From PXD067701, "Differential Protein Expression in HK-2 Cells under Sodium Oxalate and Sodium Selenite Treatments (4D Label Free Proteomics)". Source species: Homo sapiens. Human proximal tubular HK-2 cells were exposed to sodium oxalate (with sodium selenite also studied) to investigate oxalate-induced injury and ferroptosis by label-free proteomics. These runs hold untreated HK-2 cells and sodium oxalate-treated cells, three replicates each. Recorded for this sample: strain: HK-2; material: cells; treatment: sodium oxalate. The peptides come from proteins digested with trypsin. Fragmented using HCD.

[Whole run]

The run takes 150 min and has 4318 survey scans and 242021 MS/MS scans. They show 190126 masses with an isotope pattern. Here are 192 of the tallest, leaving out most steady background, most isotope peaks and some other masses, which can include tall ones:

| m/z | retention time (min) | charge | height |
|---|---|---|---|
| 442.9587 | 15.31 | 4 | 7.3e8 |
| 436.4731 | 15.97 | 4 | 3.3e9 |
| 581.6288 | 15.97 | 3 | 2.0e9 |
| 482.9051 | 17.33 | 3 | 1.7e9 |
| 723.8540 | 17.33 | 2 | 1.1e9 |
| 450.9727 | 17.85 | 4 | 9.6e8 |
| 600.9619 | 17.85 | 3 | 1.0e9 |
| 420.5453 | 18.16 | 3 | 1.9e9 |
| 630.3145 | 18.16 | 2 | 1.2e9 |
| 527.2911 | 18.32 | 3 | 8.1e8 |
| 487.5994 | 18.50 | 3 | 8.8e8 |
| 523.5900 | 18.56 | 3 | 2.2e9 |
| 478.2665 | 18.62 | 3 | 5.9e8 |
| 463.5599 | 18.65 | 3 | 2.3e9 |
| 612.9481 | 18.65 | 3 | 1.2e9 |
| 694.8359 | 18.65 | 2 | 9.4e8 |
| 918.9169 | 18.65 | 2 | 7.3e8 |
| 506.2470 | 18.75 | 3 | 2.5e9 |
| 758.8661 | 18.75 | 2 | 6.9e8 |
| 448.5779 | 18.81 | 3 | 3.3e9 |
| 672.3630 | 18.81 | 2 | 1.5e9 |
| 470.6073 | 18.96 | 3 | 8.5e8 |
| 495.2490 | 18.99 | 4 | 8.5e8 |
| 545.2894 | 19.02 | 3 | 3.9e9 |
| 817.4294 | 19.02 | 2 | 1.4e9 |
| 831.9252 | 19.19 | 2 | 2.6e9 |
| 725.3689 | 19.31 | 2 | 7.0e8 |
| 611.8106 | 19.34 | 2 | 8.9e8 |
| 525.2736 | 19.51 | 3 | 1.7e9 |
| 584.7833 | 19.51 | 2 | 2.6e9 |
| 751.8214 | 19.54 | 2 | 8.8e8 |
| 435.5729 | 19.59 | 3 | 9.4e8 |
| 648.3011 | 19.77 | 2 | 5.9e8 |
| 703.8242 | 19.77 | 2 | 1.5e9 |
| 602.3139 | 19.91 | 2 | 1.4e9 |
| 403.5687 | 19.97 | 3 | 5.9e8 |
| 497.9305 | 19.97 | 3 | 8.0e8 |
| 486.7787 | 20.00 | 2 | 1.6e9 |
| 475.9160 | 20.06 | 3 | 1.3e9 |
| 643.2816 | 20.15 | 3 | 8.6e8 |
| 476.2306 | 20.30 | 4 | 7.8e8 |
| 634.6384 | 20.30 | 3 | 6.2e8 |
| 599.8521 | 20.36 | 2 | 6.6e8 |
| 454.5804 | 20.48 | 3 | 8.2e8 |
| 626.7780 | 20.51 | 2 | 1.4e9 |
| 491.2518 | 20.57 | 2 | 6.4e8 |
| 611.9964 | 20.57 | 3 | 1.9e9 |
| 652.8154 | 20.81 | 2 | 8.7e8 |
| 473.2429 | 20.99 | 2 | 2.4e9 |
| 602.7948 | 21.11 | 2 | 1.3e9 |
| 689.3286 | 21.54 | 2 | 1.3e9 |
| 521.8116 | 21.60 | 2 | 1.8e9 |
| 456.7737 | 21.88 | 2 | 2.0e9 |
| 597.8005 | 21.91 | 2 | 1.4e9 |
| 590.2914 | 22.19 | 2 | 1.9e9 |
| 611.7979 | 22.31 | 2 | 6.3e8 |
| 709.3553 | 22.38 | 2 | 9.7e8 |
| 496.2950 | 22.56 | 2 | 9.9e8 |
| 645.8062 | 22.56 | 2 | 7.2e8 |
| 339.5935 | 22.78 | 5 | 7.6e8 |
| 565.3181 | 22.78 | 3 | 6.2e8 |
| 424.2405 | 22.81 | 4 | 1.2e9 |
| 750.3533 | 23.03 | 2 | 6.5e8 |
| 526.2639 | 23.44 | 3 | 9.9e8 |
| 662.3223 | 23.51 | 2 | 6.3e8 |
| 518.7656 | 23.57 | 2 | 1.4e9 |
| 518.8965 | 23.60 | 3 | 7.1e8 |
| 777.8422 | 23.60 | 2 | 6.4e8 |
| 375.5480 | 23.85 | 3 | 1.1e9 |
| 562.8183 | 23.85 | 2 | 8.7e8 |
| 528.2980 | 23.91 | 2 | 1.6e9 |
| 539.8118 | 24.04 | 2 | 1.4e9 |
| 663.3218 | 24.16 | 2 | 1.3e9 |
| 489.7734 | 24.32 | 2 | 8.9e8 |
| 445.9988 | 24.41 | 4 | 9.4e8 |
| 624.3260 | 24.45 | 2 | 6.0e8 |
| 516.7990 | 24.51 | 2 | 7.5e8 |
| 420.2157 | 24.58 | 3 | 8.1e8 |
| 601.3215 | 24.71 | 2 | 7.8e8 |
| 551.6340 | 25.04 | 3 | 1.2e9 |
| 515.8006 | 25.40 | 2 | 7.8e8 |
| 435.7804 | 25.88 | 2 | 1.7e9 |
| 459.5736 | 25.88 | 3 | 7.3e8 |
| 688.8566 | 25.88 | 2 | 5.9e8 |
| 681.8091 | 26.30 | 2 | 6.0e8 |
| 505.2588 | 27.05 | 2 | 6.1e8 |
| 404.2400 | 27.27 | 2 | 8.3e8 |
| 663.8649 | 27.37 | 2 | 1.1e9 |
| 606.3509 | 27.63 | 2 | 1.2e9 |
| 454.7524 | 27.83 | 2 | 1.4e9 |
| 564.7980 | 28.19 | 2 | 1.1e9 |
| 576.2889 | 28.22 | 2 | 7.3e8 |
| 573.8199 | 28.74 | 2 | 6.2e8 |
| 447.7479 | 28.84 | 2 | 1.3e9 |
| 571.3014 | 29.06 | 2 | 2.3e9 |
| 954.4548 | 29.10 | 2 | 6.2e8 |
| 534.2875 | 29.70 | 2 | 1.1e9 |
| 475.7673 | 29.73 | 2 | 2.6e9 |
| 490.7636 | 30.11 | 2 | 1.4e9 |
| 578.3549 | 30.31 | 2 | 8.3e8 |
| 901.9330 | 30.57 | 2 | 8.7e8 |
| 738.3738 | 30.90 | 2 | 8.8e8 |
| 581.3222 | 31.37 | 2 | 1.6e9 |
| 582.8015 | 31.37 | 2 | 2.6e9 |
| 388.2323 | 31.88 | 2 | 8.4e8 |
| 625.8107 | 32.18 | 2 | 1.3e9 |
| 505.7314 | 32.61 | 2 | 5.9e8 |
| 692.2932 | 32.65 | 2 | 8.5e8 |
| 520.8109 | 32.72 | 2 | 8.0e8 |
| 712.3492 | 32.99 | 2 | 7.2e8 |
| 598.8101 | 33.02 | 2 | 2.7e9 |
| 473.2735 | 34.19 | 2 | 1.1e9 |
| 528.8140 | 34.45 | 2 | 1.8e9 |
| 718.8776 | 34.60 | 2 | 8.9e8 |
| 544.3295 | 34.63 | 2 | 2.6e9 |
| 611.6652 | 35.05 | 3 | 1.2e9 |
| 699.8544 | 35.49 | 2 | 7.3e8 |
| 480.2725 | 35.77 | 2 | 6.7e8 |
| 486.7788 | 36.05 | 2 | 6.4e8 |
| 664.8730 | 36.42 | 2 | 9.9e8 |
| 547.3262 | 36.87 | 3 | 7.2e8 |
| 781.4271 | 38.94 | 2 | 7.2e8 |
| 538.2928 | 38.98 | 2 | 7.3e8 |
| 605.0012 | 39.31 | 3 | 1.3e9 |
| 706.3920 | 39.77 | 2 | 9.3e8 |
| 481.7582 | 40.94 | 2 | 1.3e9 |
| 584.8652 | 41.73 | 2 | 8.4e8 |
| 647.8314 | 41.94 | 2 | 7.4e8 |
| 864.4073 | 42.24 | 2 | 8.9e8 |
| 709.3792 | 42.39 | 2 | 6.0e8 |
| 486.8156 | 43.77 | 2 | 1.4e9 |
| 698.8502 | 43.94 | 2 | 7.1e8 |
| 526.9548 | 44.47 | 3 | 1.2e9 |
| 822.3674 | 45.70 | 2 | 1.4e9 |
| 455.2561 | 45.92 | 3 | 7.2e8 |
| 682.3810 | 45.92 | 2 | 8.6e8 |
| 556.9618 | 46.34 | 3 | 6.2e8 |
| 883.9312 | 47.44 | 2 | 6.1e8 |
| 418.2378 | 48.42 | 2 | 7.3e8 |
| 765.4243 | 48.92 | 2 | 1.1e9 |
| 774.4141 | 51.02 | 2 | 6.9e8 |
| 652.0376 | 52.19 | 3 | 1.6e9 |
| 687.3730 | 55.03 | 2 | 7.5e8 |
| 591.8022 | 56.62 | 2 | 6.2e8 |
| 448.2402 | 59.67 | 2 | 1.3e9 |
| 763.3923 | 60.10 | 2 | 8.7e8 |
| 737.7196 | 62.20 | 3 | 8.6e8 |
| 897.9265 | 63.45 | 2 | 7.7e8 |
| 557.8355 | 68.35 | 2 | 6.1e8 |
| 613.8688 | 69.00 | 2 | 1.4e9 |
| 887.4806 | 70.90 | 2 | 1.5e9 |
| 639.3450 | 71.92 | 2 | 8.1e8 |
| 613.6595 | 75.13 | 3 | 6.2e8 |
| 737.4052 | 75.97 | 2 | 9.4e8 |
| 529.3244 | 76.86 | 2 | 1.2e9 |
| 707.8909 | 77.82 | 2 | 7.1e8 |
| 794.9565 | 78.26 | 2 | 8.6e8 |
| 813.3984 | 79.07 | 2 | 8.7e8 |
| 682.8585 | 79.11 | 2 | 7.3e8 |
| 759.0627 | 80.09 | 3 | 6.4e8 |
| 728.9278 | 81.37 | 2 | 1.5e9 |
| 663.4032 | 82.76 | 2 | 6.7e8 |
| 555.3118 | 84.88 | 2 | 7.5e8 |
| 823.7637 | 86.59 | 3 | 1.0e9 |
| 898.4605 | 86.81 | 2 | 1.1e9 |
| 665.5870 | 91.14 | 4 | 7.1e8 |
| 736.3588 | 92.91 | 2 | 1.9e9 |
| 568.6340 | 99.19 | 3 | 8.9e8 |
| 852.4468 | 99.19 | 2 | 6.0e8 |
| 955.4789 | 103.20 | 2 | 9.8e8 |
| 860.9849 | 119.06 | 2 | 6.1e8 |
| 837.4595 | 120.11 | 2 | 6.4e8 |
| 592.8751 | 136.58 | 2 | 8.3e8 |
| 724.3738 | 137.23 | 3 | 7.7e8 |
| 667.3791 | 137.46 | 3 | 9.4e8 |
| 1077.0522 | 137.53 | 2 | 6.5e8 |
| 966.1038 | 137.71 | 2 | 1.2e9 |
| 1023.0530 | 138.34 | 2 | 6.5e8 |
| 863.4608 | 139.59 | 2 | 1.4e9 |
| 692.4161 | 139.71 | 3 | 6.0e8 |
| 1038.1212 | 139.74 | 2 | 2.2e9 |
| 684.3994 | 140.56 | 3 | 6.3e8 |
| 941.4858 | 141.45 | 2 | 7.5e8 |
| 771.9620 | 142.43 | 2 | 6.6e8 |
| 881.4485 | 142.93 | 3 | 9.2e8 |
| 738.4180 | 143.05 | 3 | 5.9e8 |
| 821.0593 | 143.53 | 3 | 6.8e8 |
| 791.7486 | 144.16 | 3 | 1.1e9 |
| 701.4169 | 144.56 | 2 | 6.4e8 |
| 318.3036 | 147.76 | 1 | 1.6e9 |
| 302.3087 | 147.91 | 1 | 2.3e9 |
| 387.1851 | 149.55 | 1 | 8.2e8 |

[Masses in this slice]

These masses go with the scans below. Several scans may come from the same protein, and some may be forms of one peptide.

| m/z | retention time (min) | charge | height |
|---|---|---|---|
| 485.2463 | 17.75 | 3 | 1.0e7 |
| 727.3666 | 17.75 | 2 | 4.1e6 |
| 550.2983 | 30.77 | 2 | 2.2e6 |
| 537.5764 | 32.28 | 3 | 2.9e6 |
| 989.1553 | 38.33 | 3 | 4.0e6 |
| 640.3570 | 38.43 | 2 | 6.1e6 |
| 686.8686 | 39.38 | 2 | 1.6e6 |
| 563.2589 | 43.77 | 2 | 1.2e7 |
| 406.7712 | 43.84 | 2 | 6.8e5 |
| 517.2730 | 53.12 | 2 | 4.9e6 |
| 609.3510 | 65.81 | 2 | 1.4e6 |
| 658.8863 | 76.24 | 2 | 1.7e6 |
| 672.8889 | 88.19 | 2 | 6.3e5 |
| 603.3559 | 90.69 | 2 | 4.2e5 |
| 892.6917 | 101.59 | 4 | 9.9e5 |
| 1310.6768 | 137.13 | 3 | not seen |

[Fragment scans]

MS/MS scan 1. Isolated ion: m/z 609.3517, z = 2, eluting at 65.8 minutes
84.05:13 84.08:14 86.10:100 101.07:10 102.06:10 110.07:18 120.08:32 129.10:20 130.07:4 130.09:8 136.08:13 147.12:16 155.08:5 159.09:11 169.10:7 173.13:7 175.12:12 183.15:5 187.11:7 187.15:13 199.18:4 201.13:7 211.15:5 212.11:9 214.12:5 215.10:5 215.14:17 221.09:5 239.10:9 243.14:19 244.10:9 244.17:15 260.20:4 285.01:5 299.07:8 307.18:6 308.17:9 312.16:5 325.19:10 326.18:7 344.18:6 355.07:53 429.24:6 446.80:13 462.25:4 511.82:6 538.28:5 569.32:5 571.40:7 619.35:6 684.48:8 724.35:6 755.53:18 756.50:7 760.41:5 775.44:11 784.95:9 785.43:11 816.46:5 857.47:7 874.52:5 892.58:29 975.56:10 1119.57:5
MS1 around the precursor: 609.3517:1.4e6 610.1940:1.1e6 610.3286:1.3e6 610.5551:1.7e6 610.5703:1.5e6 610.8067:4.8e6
Matches:
1. LETVGVFEVPK	very strong
From: Polymerase delta-interacting protein 2 (POLDIP2, Q9Y2S7)
Peak annotations: imm E-H2O = 84.05 | imm K-NH3 = 84.08 | imm L/I = 86.10 | imm E = 102.06 | imm F = 120.08 | y1-H2O = 129.10 | y1-NH3 = 130.09 | y1 = 147.12 | a2 = 215.14 | b2 = 243.14 | y2 = 244.17 | b3-H2O = 326.18 | b3 = 344.18 | y8-NH3^2 = 429.24 | y5 = 619.35 | y7 = 775.44 | y8 = 874.52 | y9 = 975.56

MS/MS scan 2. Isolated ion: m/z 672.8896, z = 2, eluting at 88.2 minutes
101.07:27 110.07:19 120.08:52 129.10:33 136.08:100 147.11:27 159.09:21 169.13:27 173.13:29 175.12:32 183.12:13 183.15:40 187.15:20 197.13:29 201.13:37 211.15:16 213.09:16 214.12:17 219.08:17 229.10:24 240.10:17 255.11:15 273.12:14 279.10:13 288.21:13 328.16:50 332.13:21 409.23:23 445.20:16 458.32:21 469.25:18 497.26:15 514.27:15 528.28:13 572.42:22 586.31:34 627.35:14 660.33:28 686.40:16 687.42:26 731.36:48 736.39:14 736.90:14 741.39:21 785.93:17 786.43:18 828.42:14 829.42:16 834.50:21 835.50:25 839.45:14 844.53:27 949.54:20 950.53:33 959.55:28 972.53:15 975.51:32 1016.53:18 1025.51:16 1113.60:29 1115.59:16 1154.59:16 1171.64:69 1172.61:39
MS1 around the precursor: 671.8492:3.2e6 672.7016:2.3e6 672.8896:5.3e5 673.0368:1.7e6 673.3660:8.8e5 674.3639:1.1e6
Matches:
1. GNTIDPVILFQK	very weak
From: Microtubule-associated protein 1B (MAP1B, P46821), if the peptide is right
Peak annotations: imm F = 120.08 | y1-H2O = 129.10 | y1 = 147.11 | b3-H2O = 255.11 | b3 = 273.12 | y7 = 844.53 | y8 = 959.55

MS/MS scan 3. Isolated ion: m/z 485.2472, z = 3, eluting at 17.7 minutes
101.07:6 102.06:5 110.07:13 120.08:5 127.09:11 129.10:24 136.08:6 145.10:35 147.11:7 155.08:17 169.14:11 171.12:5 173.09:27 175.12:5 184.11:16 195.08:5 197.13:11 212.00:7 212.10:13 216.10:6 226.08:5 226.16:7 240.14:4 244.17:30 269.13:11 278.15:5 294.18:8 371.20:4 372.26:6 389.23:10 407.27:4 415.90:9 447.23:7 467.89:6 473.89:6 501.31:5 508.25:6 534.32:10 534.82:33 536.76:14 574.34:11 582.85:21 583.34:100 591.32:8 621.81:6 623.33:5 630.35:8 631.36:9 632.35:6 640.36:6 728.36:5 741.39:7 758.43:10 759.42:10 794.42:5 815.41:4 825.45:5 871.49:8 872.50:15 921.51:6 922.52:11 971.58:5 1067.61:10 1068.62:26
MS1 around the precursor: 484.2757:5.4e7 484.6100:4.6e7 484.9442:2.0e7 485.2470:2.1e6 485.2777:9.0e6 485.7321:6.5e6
Matches:
1. NPGLGAESHTDSLR	strong
From: LIM domain and actin-binding protein 1 (LIMA1, Q9UHB6)
Peak annotations: imm E = 102.06 | imm H = 110.07 | y1 = 175.12 | a2 = 184.11 | b2-NH3 = 195.08 | b2 = 212.10 | b3 = 269.13 | y13^3 = 447.23 | y9^2 = 508.25 | y10^2 = 536.76 | y5 = 591.32 | y12^2 = 621.81 | y6 = 728.36 | y7 = 815.41

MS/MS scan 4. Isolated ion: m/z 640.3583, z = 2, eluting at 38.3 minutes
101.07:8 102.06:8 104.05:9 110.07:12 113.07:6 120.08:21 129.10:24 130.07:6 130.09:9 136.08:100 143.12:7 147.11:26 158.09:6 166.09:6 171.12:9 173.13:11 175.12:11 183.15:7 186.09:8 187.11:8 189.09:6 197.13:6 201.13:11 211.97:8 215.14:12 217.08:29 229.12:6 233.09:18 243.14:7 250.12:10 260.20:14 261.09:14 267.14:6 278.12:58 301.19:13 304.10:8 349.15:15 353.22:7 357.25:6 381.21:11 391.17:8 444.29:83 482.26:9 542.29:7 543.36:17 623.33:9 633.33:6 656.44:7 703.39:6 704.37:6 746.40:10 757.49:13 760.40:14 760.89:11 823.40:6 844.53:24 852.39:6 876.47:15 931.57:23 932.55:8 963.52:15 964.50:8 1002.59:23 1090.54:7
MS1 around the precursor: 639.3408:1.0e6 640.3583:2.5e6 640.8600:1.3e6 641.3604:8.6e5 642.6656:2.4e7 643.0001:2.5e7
Matches:
1. YNASSTIVPSLK	very strong
From: Aladin (AAAS, Q9NRG9)
Peak annotations: y1-H2O = 129.10 | y1-NH3 = 130.09 | imm Y = 136.08 | y1 = 147.11 | internal-NA-CO = 158.09 | internal-NA = 186.09 | internal-ST = 189.09 | internal-VP = 197.13 | internal-TI = 215.14 | a2 = 250.12 | y2 = 260.20 | b2 = 278.12 | b3 = 349.15 | y4 = 444.29 | y5 = 543.36 | y6 = 656.44 | y7 = 757.49 | y8 = 844.53 | y9 = 931.57 | y10 = 1002.59

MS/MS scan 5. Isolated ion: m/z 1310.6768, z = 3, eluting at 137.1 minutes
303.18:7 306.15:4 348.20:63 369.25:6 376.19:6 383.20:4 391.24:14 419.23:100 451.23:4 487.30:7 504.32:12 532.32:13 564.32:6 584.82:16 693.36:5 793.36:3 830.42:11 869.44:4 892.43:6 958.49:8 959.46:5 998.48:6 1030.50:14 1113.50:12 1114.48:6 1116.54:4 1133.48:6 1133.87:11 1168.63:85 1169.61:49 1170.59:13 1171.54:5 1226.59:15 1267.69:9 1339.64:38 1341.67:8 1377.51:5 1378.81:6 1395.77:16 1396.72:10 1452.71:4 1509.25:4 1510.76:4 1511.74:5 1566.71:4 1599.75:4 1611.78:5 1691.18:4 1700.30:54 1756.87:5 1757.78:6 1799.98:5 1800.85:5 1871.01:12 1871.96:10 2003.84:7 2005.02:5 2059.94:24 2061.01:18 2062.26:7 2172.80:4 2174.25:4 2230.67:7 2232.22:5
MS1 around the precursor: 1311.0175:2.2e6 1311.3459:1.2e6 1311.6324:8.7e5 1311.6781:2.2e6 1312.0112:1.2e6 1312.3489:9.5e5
Matches:
1. ALYAIPGLDYVSHEDILPYTSTDQVPIQHELFER	strong
From: Polymerase delta-interacting protein 2 (POLDIP2, Q9Y2S7)
Peak annotations: b3 = 348.20 | internal-PGLD = 383.20 | a4 = 391.24 | b4 = 419.23 | y3 = 451.23 | internal-ILPY = 487.30 | a5 = 504.32 | b5 = 532.32 | y4 = 564.32 | y9^2 = 584.82 | y5 = 693.36 | y6 = 830.42 | y7 = 958.49 | y17^2 = 1030.50 | y9 = 1168.63 | y10 = 1267.69 | y11 = 1395.77 | y12 = 1510.76 | b14-H2O = 1511.74 | b17 = 1871.01

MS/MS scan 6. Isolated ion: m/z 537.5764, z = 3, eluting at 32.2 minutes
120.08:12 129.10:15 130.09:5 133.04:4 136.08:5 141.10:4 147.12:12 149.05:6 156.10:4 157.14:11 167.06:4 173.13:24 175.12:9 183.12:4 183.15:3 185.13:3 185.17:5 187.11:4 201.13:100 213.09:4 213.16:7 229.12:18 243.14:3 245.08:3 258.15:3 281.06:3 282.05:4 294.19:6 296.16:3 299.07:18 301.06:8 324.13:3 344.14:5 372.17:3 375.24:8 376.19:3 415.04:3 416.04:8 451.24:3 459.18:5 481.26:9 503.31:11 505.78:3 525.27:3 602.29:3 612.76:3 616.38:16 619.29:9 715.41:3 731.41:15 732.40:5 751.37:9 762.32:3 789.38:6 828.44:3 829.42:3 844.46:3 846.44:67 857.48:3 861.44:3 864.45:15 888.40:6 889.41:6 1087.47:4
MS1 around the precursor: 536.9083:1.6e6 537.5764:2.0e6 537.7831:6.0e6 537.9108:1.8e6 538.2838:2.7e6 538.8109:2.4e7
Matches:
1. SIDAHAEEC(cam)FFER	very strong
From: Transmembrane emp24 domain-containing protein 2 (TMED2, Q15363)
Peak annotations: imm F = 120.08 | imm C(cam) = 133.04 | a2 = 173.13 | y1 = 175.12 | b2-H2O = 183.12 | b2 = 201.13 | internal-DAH = 324.13 | y3 = 451.24 | y9^2 = 612.76 | y8 = 1087.47

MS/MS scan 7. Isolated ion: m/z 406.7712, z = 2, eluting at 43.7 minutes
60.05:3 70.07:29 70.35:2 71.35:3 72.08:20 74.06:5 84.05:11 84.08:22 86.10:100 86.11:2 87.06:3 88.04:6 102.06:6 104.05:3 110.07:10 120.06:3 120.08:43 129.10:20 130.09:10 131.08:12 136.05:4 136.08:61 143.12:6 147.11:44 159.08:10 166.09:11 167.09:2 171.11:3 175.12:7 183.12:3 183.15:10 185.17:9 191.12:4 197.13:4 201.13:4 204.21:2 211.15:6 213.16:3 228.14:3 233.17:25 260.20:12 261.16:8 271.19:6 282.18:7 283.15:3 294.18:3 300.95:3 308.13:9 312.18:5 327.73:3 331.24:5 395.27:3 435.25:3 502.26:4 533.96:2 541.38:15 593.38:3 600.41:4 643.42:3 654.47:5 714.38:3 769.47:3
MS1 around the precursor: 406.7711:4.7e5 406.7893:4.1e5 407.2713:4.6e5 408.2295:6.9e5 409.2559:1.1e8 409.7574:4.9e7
Matches:
1. SALPLAIK	very strong
From: Plexin-A1 (PLXNA1, Q9UIW2) (or a close relative)
Peak annotations: a1 = 60.05 | imm P = 70.07 | imm K-NH3 = 84.08 | imm L/I = 86.10 | y1-H2O = 129.10 | y1-NH3 = 130.09 | a2 = 131.08 | y1 = 147.11 | b2 = 159.08 | y2 = 260.20 | y5^2 = 271.19 | internal-ALP = 282.18 | y3 = 331.24 | y5 = 541.38 | y6 = 654.47

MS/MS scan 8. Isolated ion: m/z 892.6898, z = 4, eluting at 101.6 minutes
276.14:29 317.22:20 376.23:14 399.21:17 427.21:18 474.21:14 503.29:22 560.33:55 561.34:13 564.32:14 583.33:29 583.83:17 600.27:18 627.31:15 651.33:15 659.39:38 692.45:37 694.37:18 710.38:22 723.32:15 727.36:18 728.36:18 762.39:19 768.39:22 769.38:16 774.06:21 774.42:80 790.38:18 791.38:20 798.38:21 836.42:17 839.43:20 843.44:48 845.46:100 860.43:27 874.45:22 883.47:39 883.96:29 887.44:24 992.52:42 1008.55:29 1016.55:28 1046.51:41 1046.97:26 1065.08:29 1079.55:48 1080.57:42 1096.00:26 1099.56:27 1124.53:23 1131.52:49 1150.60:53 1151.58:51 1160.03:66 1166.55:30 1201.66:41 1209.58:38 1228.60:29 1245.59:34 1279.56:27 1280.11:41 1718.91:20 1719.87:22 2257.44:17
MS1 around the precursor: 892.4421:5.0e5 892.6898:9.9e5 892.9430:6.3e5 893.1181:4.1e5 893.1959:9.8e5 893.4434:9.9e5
Matches:
1. VQFQINSHATEWSPSHPGEDAVASFADVGWVAK	strong
From: Mitochondrial fission regulator 1 (MTFR1, Q15390)
Peak annotations: y3 = 317.22 | y4 = 503.29 | y5 = 560.33 | y6 = 659.39 | y7 = 774.42 | y8 = 845.46 | y9 = 992.52 | y10 = 1079.55 | b20^2 = 1124.53 | y11 = 1150.60 | b21^2 = 1160.03 | b22^2 = 1209.58 | b24-NH3^2 = 1280.11

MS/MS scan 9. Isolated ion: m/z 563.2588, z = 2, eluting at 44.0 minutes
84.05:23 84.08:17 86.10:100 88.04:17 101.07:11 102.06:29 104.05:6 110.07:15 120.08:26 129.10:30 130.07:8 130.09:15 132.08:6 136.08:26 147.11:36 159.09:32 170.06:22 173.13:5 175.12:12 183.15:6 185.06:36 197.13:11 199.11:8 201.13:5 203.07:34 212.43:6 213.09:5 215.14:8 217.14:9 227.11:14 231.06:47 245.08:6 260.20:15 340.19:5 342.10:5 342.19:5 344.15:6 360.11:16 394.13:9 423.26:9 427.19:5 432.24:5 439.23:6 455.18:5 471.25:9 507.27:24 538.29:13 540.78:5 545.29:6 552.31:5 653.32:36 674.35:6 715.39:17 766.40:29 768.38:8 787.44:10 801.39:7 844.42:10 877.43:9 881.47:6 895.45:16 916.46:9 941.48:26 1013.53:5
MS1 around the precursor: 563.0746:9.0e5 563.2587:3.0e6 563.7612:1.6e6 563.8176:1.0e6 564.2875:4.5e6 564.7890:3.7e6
Matches:
1. DEVEDDYIK	very strong
From: Testican-2 (SPOCK2, Q92563)
Peak annotations: imm E-H2O = 84.05 | imm K-NH3 = 84.08 | imm L/I = 86.10 | a1 = 88.04 | imm E = 102.06 | y1-H2O = 129.10 | y1-NH3 = 130.09 | imm Y = 136.08 | y1 = 147.11 | b2 = 245.08 | y2 = 260.20 | b3 = 344.15 | internal-EDD = 360.11 | internal-DDY = 394.13 | y3 = 423.26 | b4-H2O = 455.18 | y4 = 538.29 | y5 = 653.32

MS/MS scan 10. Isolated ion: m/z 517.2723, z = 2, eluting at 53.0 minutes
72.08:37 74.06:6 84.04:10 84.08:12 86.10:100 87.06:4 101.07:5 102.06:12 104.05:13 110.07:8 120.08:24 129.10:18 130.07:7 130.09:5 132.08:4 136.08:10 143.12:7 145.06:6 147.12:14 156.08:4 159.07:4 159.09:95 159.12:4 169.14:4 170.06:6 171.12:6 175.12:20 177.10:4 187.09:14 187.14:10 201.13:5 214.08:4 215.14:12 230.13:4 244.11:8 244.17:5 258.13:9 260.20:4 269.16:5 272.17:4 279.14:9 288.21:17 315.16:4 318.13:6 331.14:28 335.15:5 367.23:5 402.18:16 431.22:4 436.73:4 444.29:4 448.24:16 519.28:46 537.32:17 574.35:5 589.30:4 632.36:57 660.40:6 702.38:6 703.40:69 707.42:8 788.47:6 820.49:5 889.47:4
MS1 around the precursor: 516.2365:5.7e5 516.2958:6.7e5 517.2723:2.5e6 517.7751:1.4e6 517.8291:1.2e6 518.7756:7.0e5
Matches:
1. SGWALALC(cam)R	very strong
From: Aladin (AAAS, Q9NRG9)
Peak annotations: imm L/I = 86.10 | b2 = 145.06 | imm W = 159.09 | y1 = 175.12 | internal-WA-CO = 230.13 | internal-GW = 244.11 | internal-WA = 258.13 | y2-NH3 = 318.13 | b3 = 331.14 | y2 = 335.15 | b4 = 402.18 | y7-NH3^2 = 436.73 | y3 = 448.24 | y4 = 519.28 | y5 = 632.36 | y6 = 703.40

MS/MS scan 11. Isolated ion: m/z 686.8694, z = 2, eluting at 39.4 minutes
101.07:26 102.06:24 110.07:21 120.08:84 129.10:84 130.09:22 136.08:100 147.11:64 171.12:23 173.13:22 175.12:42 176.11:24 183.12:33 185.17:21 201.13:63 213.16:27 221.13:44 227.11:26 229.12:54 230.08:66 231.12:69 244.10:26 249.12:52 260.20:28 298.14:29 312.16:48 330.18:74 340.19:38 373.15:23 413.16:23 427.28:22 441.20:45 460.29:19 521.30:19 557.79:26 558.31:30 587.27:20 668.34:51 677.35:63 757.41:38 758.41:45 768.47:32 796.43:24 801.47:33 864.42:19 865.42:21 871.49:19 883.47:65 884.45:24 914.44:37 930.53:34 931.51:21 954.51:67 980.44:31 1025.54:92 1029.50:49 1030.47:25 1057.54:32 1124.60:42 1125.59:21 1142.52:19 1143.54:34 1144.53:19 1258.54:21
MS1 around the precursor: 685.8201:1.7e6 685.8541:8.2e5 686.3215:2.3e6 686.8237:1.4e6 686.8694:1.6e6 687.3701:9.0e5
Matches:
1. FTVAASFQSTSVK	very strong
From: LIM domain and actin-binding protein 1 (LIMA1, Q9UHB6)
Peak annotations: imm Q = 101.07 | imm F = 120.08 | y1-H2O = 129.10 | y1-NH3 = 130.09 | y1 = 147.11 | a2 = 221.13 | b2-H2O = 231.12 | b2 = 249.12 | b3-H2O = 330.18 | y5 = 521.30 | y7 = 796.43 | y8 = 883.47 | y9 = 954.51 | y10 = 1025.54 | y11 = 1124.60

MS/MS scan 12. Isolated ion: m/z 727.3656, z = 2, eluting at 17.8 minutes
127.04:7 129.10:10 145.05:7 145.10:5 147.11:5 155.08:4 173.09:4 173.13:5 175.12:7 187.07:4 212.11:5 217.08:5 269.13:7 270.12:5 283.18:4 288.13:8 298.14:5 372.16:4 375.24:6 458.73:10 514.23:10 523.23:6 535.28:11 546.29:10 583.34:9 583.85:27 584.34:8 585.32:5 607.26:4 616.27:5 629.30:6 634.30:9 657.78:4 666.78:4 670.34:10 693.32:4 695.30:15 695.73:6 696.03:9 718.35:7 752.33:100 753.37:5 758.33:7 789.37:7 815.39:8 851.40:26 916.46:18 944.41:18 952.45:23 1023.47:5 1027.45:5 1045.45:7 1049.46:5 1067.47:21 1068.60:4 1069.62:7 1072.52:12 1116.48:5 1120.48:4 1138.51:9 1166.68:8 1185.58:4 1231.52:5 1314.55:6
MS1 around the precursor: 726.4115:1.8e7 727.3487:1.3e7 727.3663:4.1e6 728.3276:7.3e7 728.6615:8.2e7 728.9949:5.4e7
Same neutral mass as scan 3, in a different charge state and at about the same time. The peaks in common include scan 3's b2, b3 and y1.
Matches:
1. NPGLGAESHTDSLR	moderate
From: LIM domain and actin-binding protein 1 (LIMA1, Q9UHB6), if the peptide is right
Peak annotations: y1 = 175.12 | b2 = 212.11 | b3 = 269.13 | y3 = 375.24 | y13^2 = 670.34 | prec-H2O^2 = 718.35 | y10 = 1072.52 | y11 = 1185.58

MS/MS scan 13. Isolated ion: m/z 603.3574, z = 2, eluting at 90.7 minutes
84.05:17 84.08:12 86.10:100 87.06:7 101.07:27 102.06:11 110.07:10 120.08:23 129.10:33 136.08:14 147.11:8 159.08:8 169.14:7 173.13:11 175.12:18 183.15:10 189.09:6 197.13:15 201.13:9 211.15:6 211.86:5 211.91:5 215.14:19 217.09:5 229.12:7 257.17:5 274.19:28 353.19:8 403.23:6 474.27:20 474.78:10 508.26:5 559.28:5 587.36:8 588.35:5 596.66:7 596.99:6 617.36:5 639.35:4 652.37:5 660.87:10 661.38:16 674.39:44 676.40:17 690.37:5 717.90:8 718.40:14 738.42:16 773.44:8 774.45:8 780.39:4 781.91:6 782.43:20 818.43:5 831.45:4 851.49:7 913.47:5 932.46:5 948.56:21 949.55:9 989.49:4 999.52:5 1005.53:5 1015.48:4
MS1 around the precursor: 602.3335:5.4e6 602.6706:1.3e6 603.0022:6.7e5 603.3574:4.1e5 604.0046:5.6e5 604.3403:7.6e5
Matches:
1. TGVPLSYLLSR	strong
From: DNA polymerase delta catalytic subunit (POLD1, P28340)
Peak annotations: imm L/I = 86.10 | imm Y = 136.08 | b2 = 159.08 | y1 = 175.12 | y8^2 = 474.78 | y6 = 738.42 | y8 = 948.56

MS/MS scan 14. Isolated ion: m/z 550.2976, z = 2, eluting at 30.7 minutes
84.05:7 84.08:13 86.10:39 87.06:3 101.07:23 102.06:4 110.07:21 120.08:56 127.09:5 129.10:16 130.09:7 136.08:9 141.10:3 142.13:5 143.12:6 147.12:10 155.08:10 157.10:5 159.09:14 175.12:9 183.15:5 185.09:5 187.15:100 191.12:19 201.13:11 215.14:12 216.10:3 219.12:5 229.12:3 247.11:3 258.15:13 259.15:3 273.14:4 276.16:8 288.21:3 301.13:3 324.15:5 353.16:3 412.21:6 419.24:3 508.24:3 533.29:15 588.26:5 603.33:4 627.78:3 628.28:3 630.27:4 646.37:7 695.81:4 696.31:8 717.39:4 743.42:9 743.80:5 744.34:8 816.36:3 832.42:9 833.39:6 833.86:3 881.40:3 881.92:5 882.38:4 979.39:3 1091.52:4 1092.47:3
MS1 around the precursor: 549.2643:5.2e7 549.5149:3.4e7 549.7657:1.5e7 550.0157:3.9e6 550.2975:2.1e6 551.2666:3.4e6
Matches:
1. GPIDAITGEAR	strong
From: Plexin-A1 (PLXNA1, Q9UIW2) (or a close relative)
Peak annotations: imm E-H2O = 84.05 | imm L/I = 86.10 | imm E = 102.06 | a2 = 127.09 | b2 = 155.08 | y1 = 175.12 | y7 = 717.39 | y8 = 832.42

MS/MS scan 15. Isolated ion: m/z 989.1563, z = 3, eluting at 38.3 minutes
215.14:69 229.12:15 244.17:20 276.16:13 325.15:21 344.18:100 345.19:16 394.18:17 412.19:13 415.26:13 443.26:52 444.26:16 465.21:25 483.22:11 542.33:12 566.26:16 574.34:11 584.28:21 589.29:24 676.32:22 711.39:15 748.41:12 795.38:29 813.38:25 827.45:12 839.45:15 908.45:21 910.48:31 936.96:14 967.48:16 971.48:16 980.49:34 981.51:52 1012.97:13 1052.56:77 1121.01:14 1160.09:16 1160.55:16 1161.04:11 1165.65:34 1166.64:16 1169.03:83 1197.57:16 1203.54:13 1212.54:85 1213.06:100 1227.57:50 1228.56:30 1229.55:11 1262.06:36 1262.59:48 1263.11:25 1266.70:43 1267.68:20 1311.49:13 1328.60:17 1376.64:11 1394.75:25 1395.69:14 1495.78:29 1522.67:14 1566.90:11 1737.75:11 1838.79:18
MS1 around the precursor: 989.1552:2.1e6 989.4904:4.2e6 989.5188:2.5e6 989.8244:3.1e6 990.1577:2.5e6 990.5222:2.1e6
Matches:
1. TLEVVSPSQSVTGSAGHTPYYQSPTDEK	very strong
From: Microtubule-associated protein 1B (MAP1B, P46821)
Peak annotations: b2 = 215.14 | y2 = 276.16 | b3 = 344.18 | y7-NH3^2 = 394.18 | a4 = 415.26 | b4 = 443.26 | b5 = 542.33 | y5 = 589.29 | y6 = 676.32 | y19^2 = 1012.97 | y22^2 = 1169.03 | y23-H2O^2 = 1203.54 | y23^2 = 1212.54 | y10 = 1227.57 | y24^2 = 1262.06 | b13-H2O = 1267.68 | y11 = 1328.60 | y13 = 1522.67 | y16 = 1737.75 | y17 = 1838.79

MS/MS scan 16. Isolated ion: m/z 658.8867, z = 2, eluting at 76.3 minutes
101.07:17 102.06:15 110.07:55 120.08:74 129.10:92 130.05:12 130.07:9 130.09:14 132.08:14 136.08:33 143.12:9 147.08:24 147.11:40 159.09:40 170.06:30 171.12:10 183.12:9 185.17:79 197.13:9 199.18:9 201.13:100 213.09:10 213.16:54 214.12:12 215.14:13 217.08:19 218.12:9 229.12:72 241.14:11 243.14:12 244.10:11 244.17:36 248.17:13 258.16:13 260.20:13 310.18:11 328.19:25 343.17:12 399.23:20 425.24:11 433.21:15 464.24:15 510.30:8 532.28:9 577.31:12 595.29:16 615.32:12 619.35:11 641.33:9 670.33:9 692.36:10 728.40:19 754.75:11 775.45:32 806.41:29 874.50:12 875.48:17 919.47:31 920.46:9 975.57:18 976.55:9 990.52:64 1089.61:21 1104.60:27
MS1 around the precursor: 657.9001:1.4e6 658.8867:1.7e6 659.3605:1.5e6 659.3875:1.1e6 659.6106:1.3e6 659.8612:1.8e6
Compared with scan 1, the neutral mass is about 99.07 Da heavier. Recurring here: scan 1's y1, y2, y5, y7 and y9.
Matches:
1. VLETVGVFEVPK	very strong
From: Polymerase delta-interacting protein 2 (POLDIP2, Q9Y2S7)
Peak annotations: imm E = 102.06 | imm F = 120.08 | y1-H2O = 129.10 | y1-NH3 = 130.09 | y1 = 147.11 | a2 = 185.17 | b2 = 213.16 | y2 = 244.17 | b4-H2O = 425.24 | internal-GVFE = 433.21 | y5 = 619.35 | y7 = 775.45 | y9 = 975.57 | y10 = 1104.60

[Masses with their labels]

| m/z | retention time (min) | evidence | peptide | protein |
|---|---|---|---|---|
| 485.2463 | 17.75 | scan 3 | NPGLGAESHTDSLR | LIMA1 |
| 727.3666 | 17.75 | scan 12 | NPGLGAESHTDSLR (uncertain) | LIMA1, if the peptide is right |
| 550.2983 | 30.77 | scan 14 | GPIDAITGEAR | PLXNA1 (or a close relative) |
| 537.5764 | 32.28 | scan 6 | SIDAHAEEC(cam)FFER | TMED2 |
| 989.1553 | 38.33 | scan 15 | TLEVVSPSQSVTGSAGHTPYYQSPTDEK | MAP1B |
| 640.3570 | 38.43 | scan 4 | YNASSTIVPSLK | AAAS |
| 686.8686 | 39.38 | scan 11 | FTVAASFQSTSVK | LIMA1 |
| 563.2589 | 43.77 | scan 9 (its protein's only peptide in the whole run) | DEVEDDYIK | SPOCK2 (rests on one peptide) |
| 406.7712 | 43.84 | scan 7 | SALPLAIK | PLXNA1 (or a close relative) |
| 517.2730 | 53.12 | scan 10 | SGWALALC(cam)R | AAAS |
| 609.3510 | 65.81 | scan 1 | LETVGVFEVPK | POLDIP2 |
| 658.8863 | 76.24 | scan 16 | VLETVGVFEVPK | POLDIP2 |
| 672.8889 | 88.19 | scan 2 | GNTIDPVILFQK (only a guess) | MAP1B, if the peptide is right |
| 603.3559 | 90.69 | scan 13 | TGVPLSYLLSR | POLD1 |
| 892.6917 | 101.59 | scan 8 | VQFQINSHATEWSPSHPGEDAVASFADVGWVAK | MTFR1 |
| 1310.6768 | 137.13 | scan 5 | ALYAIPGLDYVSHEDILPYTSTDQVPIQHELFER | POLDIP2 |

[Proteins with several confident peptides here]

- Scans 1, 5 and 16: 3 peptides of Polymerase delta-interacting protein 2 (POLDIP2, Q9Y2S7). These scans cover residues 61-72 and 166-199 of its 368 residues.
- Scans 3 and 11: 2 peptides of LIM domain and actin-binding protein 1 (LIMA1, Q9UHB6). These scans cover residues 78-91 and 591-603 of its 759 residues. Scan 12 may belong here too.
- Scans 4 and 10: 2 peptides of Aladin (AAAS, Q9NRG9). These scans cover residues 111-119 and 178-189 of its 546 residues.
- Scans 7 and 14: 2 peptides of Plexin-A1 (PLXNA1, Q9UIW2). These scans cover residues 1475-1485 and 1709-1716 of its 1896 residues. Each could also come from a close relative.